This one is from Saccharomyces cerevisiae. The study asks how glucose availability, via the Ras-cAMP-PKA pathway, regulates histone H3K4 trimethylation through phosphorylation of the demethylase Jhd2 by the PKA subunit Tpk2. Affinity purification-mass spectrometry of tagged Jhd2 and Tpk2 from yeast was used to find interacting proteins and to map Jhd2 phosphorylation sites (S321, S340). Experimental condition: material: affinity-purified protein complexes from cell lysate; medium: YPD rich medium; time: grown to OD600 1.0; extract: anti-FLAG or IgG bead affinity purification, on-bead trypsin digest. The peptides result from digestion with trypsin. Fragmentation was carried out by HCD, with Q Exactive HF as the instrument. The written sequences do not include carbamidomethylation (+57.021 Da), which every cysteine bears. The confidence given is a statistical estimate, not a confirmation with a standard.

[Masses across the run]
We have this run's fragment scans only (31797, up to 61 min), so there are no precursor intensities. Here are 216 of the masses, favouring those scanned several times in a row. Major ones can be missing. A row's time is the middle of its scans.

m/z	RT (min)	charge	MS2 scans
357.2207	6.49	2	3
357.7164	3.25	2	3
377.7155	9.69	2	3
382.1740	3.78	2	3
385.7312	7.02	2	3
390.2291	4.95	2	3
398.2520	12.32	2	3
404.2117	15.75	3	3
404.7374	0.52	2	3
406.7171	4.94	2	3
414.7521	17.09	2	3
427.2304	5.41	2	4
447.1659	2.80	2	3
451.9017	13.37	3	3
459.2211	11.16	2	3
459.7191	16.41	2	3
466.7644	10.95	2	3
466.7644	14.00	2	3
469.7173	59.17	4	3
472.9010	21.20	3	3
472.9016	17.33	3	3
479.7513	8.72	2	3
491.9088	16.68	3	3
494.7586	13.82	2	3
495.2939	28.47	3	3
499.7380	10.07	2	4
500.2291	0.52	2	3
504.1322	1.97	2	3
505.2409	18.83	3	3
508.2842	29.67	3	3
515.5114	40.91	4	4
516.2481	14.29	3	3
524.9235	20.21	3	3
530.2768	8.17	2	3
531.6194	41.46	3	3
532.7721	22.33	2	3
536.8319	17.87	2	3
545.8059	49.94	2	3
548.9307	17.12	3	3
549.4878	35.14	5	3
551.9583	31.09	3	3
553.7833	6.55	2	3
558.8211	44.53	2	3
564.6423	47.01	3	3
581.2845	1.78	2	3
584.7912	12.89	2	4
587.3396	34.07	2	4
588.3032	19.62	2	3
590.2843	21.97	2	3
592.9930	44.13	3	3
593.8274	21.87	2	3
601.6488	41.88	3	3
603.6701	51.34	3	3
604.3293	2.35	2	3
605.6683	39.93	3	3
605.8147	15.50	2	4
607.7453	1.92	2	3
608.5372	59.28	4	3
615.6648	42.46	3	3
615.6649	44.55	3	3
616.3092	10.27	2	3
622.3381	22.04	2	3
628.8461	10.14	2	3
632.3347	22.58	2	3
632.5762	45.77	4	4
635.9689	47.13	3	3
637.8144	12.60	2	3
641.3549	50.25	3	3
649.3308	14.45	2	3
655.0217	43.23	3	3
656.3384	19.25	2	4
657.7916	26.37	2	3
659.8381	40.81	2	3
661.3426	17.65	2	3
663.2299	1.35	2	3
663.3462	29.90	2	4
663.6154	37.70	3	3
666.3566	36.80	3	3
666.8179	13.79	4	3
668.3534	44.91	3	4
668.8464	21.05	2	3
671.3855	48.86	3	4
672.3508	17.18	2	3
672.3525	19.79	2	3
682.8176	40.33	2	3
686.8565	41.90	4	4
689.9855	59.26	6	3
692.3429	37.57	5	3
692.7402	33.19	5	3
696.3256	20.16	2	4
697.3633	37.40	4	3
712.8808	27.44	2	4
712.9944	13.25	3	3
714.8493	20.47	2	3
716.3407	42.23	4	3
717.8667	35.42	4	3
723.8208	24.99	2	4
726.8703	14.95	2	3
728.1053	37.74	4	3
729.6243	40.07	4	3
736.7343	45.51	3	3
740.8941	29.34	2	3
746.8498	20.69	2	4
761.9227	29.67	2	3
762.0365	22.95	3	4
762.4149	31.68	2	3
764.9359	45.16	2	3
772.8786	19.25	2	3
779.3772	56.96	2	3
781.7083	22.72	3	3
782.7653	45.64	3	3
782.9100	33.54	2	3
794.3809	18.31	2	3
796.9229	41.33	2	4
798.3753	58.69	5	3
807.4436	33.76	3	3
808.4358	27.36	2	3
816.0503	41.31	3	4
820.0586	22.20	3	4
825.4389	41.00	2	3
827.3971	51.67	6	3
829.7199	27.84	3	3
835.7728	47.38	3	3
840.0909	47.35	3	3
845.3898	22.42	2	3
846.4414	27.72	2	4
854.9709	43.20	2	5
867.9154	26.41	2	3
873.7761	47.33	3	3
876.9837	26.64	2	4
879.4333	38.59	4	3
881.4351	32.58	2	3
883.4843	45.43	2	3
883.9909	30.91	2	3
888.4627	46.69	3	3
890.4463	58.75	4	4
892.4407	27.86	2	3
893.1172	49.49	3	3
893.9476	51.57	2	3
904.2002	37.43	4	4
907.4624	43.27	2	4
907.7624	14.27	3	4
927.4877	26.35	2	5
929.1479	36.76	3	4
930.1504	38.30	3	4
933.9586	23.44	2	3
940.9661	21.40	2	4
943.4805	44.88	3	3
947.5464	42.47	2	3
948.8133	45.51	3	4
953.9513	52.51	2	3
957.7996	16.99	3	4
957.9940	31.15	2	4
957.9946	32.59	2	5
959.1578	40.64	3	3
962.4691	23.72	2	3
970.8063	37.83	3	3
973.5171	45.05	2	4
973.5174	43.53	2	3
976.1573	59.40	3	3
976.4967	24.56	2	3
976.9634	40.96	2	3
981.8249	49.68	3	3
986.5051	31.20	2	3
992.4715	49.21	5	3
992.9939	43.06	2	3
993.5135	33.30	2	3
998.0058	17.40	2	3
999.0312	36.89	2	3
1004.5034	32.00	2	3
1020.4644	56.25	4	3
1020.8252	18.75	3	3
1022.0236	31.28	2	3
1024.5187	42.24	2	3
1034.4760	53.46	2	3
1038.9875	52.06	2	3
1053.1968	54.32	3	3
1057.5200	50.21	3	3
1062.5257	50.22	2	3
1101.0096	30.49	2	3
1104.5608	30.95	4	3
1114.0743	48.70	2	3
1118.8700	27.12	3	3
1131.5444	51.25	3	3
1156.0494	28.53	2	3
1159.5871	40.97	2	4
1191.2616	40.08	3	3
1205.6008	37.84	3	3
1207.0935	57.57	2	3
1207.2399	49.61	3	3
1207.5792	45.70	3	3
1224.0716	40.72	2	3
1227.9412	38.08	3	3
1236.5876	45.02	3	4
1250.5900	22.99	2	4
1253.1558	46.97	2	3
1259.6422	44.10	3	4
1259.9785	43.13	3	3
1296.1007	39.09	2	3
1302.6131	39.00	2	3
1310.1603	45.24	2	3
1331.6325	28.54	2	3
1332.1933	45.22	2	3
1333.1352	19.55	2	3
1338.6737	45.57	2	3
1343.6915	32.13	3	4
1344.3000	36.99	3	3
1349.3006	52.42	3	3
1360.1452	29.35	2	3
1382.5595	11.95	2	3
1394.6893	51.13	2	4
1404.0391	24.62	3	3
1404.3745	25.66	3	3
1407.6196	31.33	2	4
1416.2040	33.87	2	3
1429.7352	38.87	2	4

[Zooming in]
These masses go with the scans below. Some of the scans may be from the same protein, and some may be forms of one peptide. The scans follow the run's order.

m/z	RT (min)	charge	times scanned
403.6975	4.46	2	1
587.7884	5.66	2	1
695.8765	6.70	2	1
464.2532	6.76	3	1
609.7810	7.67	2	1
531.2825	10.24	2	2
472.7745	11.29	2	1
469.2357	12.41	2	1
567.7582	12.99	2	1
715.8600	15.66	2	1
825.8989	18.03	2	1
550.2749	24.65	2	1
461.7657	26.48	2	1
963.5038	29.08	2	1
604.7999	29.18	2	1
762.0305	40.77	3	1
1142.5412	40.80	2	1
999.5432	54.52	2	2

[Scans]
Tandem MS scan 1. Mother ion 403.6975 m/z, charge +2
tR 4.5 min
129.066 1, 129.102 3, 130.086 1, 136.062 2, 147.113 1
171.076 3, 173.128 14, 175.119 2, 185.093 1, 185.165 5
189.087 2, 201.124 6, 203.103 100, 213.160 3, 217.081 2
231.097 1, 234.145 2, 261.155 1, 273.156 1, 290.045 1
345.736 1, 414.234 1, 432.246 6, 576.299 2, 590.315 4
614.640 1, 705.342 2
Candidate sequences:
* TDSAPTSK: 90%
From: ATP-dependent 6-phosphofructokinase subunit alpha (PFK1, P16861)
Annotated peaks: 129.10 is y1-H2O, 130.09 is y1-NH3, 147.11 is y1, 189.09 is a2, 217.08 is b2, 234.15 is y2, 414.23 is y4-H2O, 432.25 is y4, 590.32 is y6, 705.34 is y7

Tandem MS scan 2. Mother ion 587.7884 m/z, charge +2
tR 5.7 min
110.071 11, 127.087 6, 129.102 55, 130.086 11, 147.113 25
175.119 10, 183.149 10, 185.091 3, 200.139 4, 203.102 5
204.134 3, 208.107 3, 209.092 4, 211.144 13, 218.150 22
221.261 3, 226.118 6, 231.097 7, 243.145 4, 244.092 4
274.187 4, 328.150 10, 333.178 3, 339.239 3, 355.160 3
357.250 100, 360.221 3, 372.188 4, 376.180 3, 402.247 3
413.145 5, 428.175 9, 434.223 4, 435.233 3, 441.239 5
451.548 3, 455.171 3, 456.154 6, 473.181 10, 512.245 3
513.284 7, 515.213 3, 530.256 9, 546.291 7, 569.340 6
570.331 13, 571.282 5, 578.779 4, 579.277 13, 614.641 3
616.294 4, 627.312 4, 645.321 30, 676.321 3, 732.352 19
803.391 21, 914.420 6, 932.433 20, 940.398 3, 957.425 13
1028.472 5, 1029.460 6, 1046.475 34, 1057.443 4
Candidate sequences:
* KNEASPNTDAK: 99%
From: ATP-dependent 6-phosphofructokinase subunit alpha (PFK1, P16861)
Annotated peaks: 129.10 is y1-H2O, 130.09 is y1-NH3, 147.11 is y1, 185.09 is internal SP, 200.14 is y2-H2O, 218.15 is y2, 226.12 is b2-NH3, 243.15 is b2, 244.09 is internal NE, 333.18 is y3, 355.16 is b3-NH3, 372.19 is b3, 428.18 is internal PNTD, 434.22 is y4, 512.25 is b5-H2O, 530.26 is b5, 578.78 is prec-H2O++, 579.28 is prec-NH3++, 627.31 is b6, 645.32 is y6, 732.35 is y7, 803.39 is y8, 914.42 is y9-H2O, 932.43 is y9, 940.40 is b9-NH3, 957.43 is b9, 1028.47 is b10, 1046.48 is y10

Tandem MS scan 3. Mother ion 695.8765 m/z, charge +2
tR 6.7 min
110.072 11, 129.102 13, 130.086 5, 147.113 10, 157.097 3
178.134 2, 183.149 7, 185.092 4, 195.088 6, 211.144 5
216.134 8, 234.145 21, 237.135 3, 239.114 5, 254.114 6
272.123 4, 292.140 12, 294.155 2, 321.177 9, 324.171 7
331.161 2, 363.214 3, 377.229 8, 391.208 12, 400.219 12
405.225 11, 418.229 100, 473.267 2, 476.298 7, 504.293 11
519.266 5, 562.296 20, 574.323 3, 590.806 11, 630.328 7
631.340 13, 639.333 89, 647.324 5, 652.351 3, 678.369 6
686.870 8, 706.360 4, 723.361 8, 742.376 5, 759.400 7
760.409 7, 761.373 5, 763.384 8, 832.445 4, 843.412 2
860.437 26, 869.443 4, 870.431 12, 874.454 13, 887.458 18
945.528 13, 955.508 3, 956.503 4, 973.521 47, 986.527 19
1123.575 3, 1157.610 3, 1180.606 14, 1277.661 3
Candidate sequences:
* IPGHVQQGGVPSSK: 99%
From: ATP-dependent 6-phosphofructokinase subunit alpha (PFK1, P16861)
Annotated peaks: 110.07 is imm H, 129.10 is y1-H2O, 130.09 is y1-NH3, 147.11 is y1, 157.10 is internal GV, 183.15 is a2, 185.09 is internal PS, 195.09 is internal GH, 211.14 is b2, 216.13 is y2-H2O, 234.15 is y2, 237.14 is internal HV, 254.11 is internal PSS-H2O, 272.12 is internal PSS, 292.14 is internal PGH, 294.16 is internal GHV, 321.18 is y3, 377.23 is a4, 391.21 is internal PGHV, 400.22 is y4-H2O, 405.23 is b4, 418.23 is y4, 476.30 is a5, 504.29 is b5, 519.27 is internal PGHVQ, 562.30 is y11++, 574.32 is y6, 590.81 is y12++, 630.33 is y13-H2O++, 631.34 is y7, 639.33 is y13++, 647.32 is internal PGHVQQ, 686.87 is prec-H2O++, 742.38 is y8-NH3, 759.40 is y8, 760.41 is b7, 869.44 is y9-H2O, 870.43 is y9-NH3, 874.45 is b9, 887.46 is y9, 945.53 is a10, 955.51 is b10-H2O, 956.50 is b10-NH3, 973.52 is b10, 986.53 is y10, 1123.58 is y11, 1157.61 is b12, 1180.61 is y12, 1277.66 is y13

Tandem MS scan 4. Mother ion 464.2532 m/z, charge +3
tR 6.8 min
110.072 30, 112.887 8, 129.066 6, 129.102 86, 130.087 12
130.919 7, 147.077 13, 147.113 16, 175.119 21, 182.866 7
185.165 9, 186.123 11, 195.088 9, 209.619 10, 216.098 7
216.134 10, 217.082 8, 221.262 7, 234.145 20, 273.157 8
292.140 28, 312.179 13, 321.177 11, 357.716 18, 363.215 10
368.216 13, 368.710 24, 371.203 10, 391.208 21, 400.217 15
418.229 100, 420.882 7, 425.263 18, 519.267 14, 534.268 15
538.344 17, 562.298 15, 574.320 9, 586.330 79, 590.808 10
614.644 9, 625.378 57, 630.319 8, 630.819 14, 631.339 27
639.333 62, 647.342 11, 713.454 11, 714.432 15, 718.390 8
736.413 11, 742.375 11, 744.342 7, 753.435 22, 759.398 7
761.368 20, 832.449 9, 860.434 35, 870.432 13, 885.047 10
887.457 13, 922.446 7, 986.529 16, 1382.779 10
The same neutral mass as scan 3, at another charge and at about the same time. The peaks in common include scan 3's y6, y7, y8, y9, y10, y11++, y12++ and y13++.
Candidate sequences:
* IPGHVQQGGVPSSK: 99%
From: ATP-dependent 6-phosphofructokinase subunit alpha (PFK1, P16861)
Annotated peaks: 110.07 is imm H, 129.10 is y1-H2O, 130.09 is y1-NH3, 147.11 is y1, 209.62 is y4++, 216.13 is y2-H2O, 234.15 is y2, 292.14 is internal PGH, 321.18 is y3, 391.21 is internal PGHV, 400.22 is y4-H2O, 418.23 is y4, 519.27 is internal PGHVQ, 562.30 is y11++, 574.32 is y6, 590.81 is y12++, 630.82 is y13-NH3++, 631.34 is y7, 639.33 is y13++, 742.38 is y8-NH3, 759.40 is y8, 870.43 is y9-NH3, 887.46 is y9, 986.53 is y10

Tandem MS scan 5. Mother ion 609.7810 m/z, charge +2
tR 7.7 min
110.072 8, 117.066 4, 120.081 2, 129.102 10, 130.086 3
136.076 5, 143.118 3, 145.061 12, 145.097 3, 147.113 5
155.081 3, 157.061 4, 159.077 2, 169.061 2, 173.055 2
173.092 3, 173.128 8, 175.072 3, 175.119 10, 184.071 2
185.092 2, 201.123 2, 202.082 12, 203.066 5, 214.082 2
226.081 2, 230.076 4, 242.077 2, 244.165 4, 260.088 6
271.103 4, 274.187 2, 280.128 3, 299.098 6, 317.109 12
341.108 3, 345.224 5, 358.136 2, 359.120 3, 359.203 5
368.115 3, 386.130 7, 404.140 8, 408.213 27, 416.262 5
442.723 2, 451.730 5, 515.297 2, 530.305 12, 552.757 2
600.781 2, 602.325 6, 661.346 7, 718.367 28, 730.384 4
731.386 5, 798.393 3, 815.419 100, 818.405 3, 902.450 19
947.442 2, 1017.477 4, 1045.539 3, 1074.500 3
Candidate sequences:
* SGGDSPGMNAAVR: 99%
From: ATP-dependent 6-phosphofructokinase subunit alpha (PFK1, P16861)
Annotated peaks: 117.07 is a2, 145.06 is b2, 155.08 is internal PG, 173.06 is internal GD, 175.07 is internal DS-CO, 175.12 is y1, 184.07 is b3-H2O, 185.09 is internal SP, 202.08 is b3, 203.07 is internal DS, 230.08 is internal GGD, 242.08 is internal GDS-H2O, 260.09 is internal GDS, 274.19 is y2, 299.10 is b4-H2O, 317.11 is b4, 345.22 is y3, 386.13 is b5-H2O, 404.14 is b5, 408.21 is y8++, 416.26 is y4, 442.72 is y9-H2O++, 451.73 is y9++, 530.31 is y5, 600.78 is prec-H2O++, 661.35 is y6, 718.37 is y7, 798.39 is y8-NH3, 815.42 is y8, 902.45 is y9, 1017.48 is y10, 1074.50 is y11

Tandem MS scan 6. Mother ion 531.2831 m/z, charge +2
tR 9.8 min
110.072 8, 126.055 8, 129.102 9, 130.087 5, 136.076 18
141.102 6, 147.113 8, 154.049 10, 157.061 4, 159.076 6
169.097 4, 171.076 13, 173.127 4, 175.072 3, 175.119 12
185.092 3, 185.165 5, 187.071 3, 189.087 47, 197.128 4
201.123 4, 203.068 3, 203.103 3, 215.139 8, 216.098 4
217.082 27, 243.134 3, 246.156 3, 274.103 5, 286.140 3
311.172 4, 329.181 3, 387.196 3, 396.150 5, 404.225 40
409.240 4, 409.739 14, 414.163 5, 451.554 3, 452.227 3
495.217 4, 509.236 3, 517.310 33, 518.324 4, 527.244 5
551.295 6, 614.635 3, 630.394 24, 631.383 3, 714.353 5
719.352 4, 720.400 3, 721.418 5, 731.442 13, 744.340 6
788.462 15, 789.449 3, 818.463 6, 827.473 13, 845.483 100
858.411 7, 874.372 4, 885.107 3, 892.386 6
Candidate sequences:
* SEGGTLIGTAR: 99%
From: ATP-dependent 6-phosphofructokinase subunit alpha (PFK1, P16861)
Annotated peaks: 159.08 is internal GT, 175.12 is y1, 187.07 is internal EG, 189.09 is a2, 197.13 is internal TL-H2O, 215.14 is internal TL, 216.10 is internal GGT, 217.08 is b2, 246.16 is y2, 274.10 is b3, 329.18 is internal GGTL, 387.20 is y4-NH3, 404.23 is y4, 414.16 is b5-H2O, 517.31 is y5, 527.24 is b6-H2O, 630.39 is y6, 731.44 is y7, 788.46 is y8, 827.47 is y9-H2O, 845.48 is y9

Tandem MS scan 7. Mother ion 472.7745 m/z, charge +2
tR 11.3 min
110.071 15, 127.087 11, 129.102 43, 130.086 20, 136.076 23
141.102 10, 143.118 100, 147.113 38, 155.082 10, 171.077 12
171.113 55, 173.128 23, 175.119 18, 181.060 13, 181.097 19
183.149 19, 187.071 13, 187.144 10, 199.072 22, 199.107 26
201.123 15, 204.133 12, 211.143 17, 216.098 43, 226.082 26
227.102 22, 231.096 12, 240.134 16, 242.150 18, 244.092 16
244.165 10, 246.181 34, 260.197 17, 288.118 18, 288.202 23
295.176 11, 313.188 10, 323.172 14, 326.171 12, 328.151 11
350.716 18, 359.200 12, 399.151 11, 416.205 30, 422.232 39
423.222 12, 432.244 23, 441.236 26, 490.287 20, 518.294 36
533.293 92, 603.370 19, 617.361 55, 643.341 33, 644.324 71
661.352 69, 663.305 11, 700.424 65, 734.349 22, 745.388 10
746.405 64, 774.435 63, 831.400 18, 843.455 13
Candidate sequences:
* GLIQTGEVK: 99%
From: ATP-dependent 6-phosphofructokinase subunit alpha (PFK1, P16861)
Annotated peaks: 129.10 is y1-H2O, 130.09 is y1-NH3, 143.12 is a2, 147.11 is y1, 171.11 is b2, 246.18 is y2, 288.12 is internal TGE, 432.24 is y4, 533.29 is y5, 643.34 is y6-H2O, 644.32 is y6-NH3, 661.35 is y6, 774.44 is y7

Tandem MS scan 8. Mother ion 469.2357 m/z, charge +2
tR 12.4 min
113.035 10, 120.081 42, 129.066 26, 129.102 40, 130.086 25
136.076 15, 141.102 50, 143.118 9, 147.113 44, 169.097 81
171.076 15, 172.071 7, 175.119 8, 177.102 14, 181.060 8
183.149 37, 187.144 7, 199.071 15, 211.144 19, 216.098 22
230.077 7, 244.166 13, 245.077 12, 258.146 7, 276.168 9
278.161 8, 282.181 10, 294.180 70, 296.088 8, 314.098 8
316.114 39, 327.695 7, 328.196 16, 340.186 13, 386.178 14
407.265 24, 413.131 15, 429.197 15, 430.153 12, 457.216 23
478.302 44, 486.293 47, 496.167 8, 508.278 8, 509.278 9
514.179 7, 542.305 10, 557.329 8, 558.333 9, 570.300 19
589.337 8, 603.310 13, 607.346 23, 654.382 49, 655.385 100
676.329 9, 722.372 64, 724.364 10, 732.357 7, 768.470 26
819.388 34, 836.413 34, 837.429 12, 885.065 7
Candidate sequences:
* TNDEALFK: 99%
From: ATP-dependent 6-phosphofructokinase subunit alpha (PFK1, P16861)
Annotated peaks: 120.08 is imm F, 129.10 is y1-H2O, 130.09 is y1-NH3, 147.11 is y1, 199.07 is b2-NH3, 216.10 is b2, 276.17 is y2-H2O, 294.18 is y2, 314.10 is b3-NH3, 316.11 is internal DEA, 407.27 is y3, 429.20 is internal DEAL, 478.30 is y4, 514.18 is b5-NH3, 589.34 is y5-H2O, 607.35 is y5, 722.37 is y6, 819.39 is y7-NH3, 836.41 is y7

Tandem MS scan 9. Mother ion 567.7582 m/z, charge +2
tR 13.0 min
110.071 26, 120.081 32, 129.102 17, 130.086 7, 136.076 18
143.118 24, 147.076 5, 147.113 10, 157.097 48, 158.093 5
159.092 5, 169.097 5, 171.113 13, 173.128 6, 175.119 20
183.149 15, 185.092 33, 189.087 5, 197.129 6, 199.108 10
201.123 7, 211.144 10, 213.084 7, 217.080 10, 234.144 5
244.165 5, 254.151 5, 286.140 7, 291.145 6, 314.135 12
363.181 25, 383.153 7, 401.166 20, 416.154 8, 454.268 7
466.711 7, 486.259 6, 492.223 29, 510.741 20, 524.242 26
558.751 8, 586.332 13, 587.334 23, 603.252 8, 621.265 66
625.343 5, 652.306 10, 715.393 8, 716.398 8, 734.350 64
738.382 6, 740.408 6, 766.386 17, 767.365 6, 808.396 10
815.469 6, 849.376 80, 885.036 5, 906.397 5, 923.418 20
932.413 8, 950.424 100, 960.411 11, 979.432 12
Candidate sequences:
* SPTDIEEGMR: 99%
From: 26S proteasome regulatory subunit 7 homolog (RPT1, P33299)
Annotated peaks: 157.10 is a2, 158.09 is y1-NH3, 171.11 is internal PT-CO, 175.12 is y1, 185.09 is b2, 189.09 is internal TD-CO, 199.11 is internal PT, 217.08 is internal TD, 286.14 is b3, 314.14 is internal PTD, 363.18 is y3, 383.15 is b4-H2O, 401.17 is b4, 466.71 is y8-H2O++, 492.22 is y4, 524.24 is y9++, 558.75 is prec-H2O++, 603.25 is y5-H2O, 621.27 is y5, 734.35 is y6, 849.38 is y7, 932.41 is y8-H2O, 950.42 is y8

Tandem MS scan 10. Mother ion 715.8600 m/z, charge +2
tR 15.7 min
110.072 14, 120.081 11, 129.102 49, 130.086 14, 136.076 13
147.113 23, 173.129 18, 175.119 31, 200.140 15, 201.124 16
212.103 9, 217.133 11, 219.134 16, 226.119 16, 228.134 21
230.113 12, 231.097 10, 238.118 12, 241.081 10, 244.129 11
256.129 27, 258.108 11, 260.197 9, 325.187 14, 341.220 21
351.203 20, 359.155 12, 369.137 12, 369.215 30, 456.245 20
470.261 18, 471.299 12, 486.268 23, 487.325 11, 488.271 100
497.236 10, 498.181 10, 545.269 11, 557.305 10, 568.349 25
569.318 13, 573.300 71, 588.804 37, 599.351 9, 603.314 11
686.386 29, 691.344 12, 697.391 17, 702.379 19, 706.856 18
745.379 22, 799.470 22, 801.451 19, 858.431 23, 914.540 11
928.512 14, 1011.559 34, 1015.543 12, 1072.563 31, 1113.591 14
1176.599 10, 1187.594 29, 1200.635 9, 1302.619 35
Candidate sequences:
* KDDGSELLPVSDR: 99%
From: ATP-dependent 6-phosphofructokinase subunit alpha (PFK1, P16861)
Annotated peaks: 175.12 is y1, 226.12 is b2-H2O, 244.13 is b2, 359.16 is b3, 456.25 is y8-NH3++, 573.30 is y5, 686.39 is y6, 706.86 is prec-H2O++, 799.47 is y7, 928.51 is y8, 1015.54 is y9, 1072.56 is y10, 1187.59 is y11, 1302.62 is y12

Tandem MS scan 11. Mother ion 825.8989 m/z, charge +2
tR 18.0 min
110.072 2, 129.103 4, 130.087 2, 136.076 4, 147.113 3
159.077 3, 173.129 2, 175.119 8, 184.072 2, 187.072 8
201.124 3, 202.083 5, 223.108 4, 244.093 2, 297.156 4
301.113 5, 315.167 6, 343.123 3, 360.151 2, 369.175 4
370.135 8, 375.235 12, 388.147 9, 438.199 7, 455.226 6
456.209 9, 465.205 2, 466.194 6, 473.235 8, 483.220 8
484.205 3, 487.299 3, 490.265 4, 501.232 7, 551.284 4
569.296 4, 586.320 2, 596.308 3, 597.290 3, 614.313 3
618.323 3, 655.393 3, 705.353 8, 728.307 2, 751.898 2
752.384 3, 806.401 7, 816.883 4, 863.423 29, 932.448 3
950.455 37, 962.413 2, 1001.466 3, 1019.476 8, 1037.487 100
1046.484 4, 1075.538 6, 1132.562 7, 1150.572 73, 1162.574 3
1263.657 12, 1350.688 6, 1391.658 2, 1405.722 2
Candidate sequences:
* GENSLLSSGTSQDSLR: 99%
From: ATP-dependent 6-phosphofructokinase subunit alpha (PFK1, P16861)
Annotated peaks: 159.08 is a2, 173.13 is internal SL-CO, 175.12 is y1, 184.07 is internal NS-H2O, 187.07 is b2, 201.12 is internal SL, 202.08 is internal NS, 244.09 is internal EN, 297.16 is internal NSL-H2O, 301.11 is b3, 315.17 is internal NSL, 360.15 is a4, 370.14 is b4-H2O, 375.24 is y3, 388.15 is b4, 473.24 is y4-NH3, 483.22 is b5-H2O, 484.21 is b5-NH3, 490.27 is y4, 501.23 is b5, 586.32 is a6, 596.31 is b6-H2O, 597.29 is b6-NH3, 614.31 is b6, 618.32 is y5, 705.35 is y6, 806.40 is y7, 863.42 is y8, 932.45 is y9-H2O, 950.46 is y9, 1019.48 is y10-H2O, 1037.49 is y10, 1132.56 is y11-H2O, 1150.57 is y11, 1263.66 is y12, 1350.69 is y13

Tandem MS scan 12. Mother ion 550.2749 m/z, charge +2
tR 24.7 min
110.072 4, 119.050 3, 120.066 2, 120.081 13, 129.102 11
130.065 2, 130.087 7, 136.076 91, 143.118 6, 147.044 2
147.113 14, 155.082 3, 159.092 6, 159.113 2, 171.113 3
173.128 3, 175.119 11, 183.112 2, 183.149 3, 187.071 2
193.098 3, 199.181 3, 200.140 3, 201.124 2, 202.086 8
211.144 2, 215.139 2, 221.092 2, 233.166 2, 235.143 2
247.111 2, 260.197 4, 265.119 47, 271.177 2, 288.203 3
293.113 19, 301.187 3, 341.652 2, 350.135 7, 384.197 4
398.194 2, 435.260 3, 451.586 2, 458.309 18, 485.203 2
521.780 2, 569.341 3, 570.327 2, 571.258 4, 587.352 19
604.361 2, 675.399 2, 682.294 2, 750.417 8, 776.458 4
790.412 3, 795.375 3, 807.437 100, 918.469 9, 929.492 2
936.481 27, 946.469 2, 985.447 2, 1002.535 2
Candidate sequences:
* YEGYEGLLR: 99%
From: ATP-dependent 6-phosphofructokinase subunit alpha (PFK1, P16861)
Annotated peaks: 136.08 is imm Y, 143.12 is internal GL-CO, 171.11 is internal GL, 175.12 is y1, 187.07 is internal EG, 193.10 is internal GY-CO, 221.09 is internal GY, 265.12 is a2, 271.18 is y2-NH3, 288.20 is y2, 293.11 is b2, 350.14 is b3, 458.31 is y4, 569.34 is y5-H2O, 570.33 is y5-NH3, 587.35 is y5, 750.42 is y6, 790.41 is y7-NH3, 807.44 is y7, 918.47 is y8-H2O, 936.48 is y8

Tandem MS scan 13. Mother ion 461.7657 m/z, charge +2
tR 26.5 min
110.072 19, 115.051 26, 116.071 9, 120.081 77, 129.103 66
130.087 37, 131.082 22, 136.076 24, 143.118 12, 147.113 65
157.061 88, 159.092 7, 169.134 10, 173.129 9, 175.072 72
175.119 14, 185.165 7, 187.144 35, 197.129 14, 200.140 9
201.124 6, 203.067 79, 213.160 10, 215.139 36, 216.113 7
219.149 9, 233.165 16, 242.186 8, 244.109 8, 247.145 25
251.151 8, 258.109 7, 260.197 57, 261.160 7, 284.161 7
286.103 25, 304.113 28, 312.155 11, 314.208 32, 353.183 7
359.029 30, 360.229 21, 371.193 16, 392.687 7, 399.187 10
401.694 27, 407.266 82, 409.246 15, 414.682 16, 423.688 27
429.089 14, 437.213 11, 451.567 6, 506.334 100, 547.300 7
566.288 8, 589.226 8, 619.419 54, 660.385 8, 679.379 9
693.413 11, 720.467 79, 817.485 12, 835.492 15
Candidate sequences:
* SDTLVFLK: 99%
From: ATP-dependent 6-phosphofructokinase subunit alpha (PFK1, P16861)
Annotated peaks: 120.08 is imm F, 129.10 is y1-H2O, 130.09 is y1-NH3, 147.11 is y1, 175.07 is a2, 185.17 is internal LV-CO, 187.14 is internal TL-CO, 197.13 is internal TL-H2O, 203.07 is b2, 213.16 is internal LV, 215.14 is internal TL, 219.15 is internal VF-CO, 233.17 is internal FL-CO, 242.19 is y2-H2O, 247.15 is internal VF, 260.20 is y2, 261.16 is internal FL, 286.10 is b3-H2O, 304.11 is b3, 314.21 is internal TLV, 360.23 is internal LVF, 399.19 is b4-H2O, 407.27 is y3, 409.25 is y7-H2O++, 506.33 is y4, 619.42 is y5, 720.47 is y6, 817.49 is y7-H2O, 835.49 is y7

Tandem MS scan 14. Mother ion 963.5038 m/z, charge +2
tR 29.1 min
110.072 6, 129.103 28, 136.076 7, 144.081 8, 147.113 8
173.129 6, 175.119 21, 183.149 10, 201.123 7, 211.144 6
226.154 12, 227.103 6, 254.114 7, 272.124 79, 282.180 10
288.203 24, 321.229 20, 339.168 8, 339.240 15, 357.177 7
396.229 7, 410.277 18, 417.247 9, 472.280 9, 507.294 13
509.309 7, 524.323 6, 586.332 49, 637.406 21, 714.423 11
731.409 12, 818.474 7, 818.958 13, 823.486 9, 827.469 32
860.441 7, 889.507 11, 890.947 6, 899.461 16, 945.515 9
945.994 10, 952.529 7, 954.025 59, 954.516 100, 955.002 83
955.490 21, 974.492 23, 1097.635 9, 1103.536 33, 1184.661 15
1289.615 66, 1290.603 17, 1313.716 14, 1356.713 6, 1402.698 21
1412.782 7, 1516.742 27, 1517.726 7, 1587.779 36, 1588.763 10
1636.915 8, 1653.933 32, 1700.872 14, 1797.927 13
Candidate sequences:
* KPIANLWENETNVELR: 99%
From: ATP-dependent 6-phosphofructokinase subunit alpha (PFK1, P16861)
Annotated peaks: 175.12 is y1, 183.15 is internal PI-CO, 211.14 is internal PI, 226.15 is b2, 282.18 is internal PIA, 288.20 is y2, 321.23 is b3-H2O, 339.24 is b3, 410.28 is b4, 417.25 is y3, 507.29 is b5-NH3, 509.31 is internal PIANL, 524.32 is b5, 637.41 is b6, 731.41 is y6, 823.49 is b7, 890.95 is y15-NH3++, 899.46 is y15++, 952.53 is b8, 955.00 is prec-NH3++, 974.49 is y8, 1103.54 is y9, 1289.62 is y10, 1402.70 is y11, 1516.74 is y12, 1587.78 is y13, 1700.87 is y14, 1797.93 is y15

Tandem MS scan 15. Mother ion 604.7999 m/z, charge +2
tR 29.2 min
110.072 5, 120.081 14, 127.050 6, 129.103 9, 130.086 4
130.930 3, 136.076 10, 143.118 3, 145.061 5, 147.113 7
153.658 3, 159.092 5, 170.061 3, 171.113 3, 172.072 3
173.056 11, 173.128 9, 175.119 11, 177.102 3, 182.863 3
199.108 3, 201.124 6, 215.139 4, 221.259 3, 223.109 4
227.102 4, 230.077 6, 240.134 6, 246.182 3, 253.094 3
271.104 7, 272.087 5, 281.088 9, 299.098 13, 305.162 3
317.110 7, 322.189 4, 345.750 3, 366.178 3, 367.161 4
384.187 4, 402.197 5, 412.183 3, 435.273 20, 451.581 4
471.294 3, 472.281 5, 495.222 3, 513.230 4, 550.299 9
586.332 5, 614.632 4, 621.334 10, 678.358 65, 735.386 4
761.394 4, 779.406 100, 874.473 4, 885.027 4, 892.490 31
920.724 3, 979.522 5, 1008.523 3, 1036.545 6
Candidate sequences:
* GDGSLTGADLFR: 99%
From: ATP-dependent 6-phosphofructokinase subunit alpha (PFK1, P16861) (or a close relative)
Annotated peaks: 120.08 is imm F, 145.06 is a2, 173.06 is b2, 173.13 is internal SL-CO, 175.12 is y1, 201.12 is internal SL, 215.14 is internal LT, 230.08 is b3, 299.10 is b4-H2O, 305.16 is y2-NH3, 317.11 is b4, 322.19 is y2, 412.18 is b5-H2O, 435.27 is y3, 513.23 is b6-H2O, 550.30 is y4, 621.33 is y5, 678.36 is y6, 761.39 is y7-H2O, 779.41 is y7, 874.47 is y8-H2O, 892.49 is y8, 979.52 is y9, 1036.55 is y10

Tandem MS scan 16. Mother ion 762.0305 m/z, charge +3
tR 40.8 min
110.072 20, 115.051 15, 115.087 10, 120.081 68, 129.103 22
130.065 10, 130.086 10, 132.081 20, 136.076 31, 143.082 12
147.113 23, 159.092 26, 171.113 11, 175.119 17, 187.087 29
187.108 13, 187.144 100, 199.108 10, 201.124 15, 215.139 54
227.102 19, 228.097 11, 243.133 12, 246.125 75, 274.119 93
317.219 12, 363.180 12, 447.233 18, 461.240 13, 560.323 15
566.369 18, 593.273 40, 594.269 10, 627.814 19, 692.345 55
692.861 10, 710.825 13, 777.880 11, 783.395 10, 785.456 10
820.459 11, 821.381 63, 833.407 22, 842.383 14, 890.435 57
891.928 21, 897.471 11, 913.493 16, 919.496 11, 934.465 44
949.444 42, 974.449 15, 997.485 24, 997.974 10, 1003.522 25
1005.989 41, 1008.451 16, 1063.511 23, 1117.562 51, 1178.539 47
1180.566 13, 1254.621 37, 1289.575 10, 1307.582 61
Candidate sequences:
* SWIDVENWHNLGGSEIGTNR: 99%
From: ATP-dependent 6-phosphofructokinase subunit alpha (PFK1, P16861)
Annotated peaks: 110.07 is imm H, 159.09 is imm W, 175.12 is y1, 246.13 is a2, 274.12 is b2, 447.23 is y4, 560.32 is y5, 627.81 is y12++, 777.88 is y14++, 833.41 is y8, 890.44 is y9, 891.93 is y16++, 949.44 is y17++, 997.49 is y18-NH3++, 1003.52 is y10, 1005.99 is y18++, 1117.56 is y11, 1254.62 is y12

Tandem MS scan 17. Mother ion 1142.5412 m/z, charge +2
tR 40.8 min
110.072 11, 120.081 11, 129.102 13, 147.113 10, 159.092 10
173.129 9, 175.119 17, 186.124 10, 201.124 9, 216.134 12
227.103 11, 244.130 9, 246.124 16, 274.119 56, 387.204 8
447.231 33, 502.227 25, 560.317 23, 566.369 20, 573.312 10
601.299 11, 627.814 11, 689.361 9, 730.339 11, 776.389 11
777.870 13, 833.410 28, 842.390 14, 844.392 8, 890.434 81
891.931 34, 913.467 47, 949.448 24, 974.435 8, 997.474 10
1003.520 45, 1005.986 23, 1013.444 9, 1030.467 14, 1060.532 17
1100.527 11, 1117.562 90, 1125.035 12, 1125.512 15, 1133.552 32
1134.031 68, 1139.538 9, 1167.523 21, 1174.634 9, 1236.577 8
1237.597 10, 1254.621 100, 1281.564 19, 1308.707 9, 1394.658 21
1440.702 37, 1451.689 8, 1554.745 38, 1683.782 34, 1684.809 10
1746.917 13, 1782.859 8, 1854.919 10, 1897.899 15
Same neutral mass as scan 16, at another charge and at about the same time. Shared peaks include scan 16's y10, y11, y12, y12++, y14++, y16++, y17++ and y18++.
Candidate sequences:
* SWIDVENWHNLGGSEIGTNR: 99%
From: ATP-dependent 6-phosphofructokinase subunit alpha (PFK1, P16861)
Annotated peaks: 110.07 is imm H, 159.09 is imm W, 175.12 is y1, 246.12 is a2, 274.12 is b2, 387.20 is b3, 447.23 is y4, 502.23 is b4, 560.32 is y5, 601.30 is b5, 627.81 is y12++, 689.36 is y6, 730.34 is b6, 776.39 is y7, 777.87 is y14++, 833.41 is y8, 842.39 is y15++, 844.39 is b7, 890.43 is y9, 891.93 is y16++, 949.45 is y17++, 997.47 is y18-NH3++, 1003.52 is y10, 1005.99 is y18++, 1013.44 is b8-NH3, 1030.47 is b8, 1100.53 is y11-NH3, 1117.56 is y11, 1133.55 is prec-H2O++, 1134.03 is prec-NH3++, 1167.52 is b9, 1237.60 is y12-NH3, 1254.62 is y12, 1281.56 is b10, 1394.66 is b11, 1440.70 is y13, 1451.69 is b12, 1554.75 is y14, 1683.78 is y15, 1782.86 is y16, 1897.90 is y17

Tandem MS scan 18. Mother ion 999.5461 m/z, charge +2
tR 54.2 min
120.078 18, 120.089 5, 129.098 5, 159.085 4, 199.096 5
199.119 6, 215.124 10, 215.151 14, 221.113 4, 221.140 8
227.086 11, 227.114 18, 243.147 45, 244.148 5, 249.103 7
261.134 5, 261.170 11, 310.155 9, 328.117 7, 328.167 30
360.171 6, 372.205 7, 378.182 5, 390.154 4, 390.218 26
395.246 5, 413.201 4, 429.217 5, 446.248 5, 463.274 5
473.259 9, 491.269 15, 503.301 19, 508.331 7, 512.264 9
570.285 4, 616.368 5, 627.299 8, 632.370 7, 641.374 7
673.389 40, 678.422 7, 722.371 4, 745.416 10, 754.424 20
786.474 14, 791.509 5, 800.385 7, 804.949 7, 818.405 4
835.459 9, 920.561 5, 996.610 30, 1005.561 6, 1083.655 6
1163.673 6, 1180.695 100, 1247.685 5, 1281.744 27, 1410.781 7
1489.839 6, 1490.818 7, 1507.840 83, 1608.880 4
Candidate sequences:
* LEFTPETPSPLIGILENK: 99%
From: ATP-dependent 6-phosphofructokinase subunit alpha (PFK1, P16861)
Annotated peaks: 243.15 is y2-H2O, 616.37 is y5, 632.37 is y12-H2O++, 641.37 is y12++, 673.39 is y6, 745.42 is y14-H2O++, 754.42 is y14++, 786.47 is y7, 800.39 is b7-H2O, 804.95 is y15++, 996.61 is y9, 1163.67 is y11-NH3, 1180.70 is y11, 1281.74 is y12, 1410.78 is y13, 1489.84 is y14-H2O, 1490.82 is y14-NH3, 1507.84 is y14, 1608.88 is b15

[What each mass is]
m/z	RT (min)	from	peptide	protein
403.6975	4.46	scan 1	TDSAPTSK	PFK1
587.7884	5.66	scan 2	KNEASPNTDAK	PFK1
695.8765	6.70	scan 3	IPGHVQQGGVPSSK	PFK1
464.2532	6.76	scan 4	IPGHVQQGGVPSSK	PFK1
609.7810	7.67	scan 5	SGGDSPGMNAAVR	PFK1
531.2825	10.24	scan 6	SEGGTLIGTAR	PFK1
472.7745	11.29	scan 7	GLIQTGEVK	PFK1
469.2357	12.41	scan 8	TNDEALFK	PFK1
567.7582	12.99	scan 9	SPTDIEEGMR	RPT1
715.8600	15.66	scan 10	KDDGSELLPVSDR	PFK1
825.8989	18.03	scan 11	GENSLLSSGTSQDSLR	PFK1
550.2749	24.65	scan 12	YEGYEGLLR	PFK1
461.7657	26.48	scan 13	SDTLVFLK	PFK1
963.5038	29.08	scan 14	KPIANLWENETNVELR	PFK1
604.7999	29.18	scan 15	GDGSLTGADLFR	PFK1 (or a close relative)
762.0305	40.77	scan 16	SWIDVENWHNLGGSEIGTNR	PFK1
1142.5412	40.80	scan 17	SWIDVENWHNLGGSEIGTNR	PFK1
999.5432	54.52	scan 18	LEFTPETPSPLIGILENK	PFK1

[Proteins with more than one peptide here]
- Scans 1, 2, 3, 4, 5, 6, 7, 8, 10, 11, 12, 13, 14, 15, 16, 17 and 18: 15 peptides of ATP-dependent 6-phosphofructokinase subunit alpha (PFK1, P16861). These scans cover residues 17-24, 47-62, 141-148, 164-171, 213-225, 242-250, 268-278, 308-319, 515-532, 581-593, 635-643, 646-665, 856-869, 891-901 and 937-952 of its 987 residues. 1 of the peptides could also come from a close relative.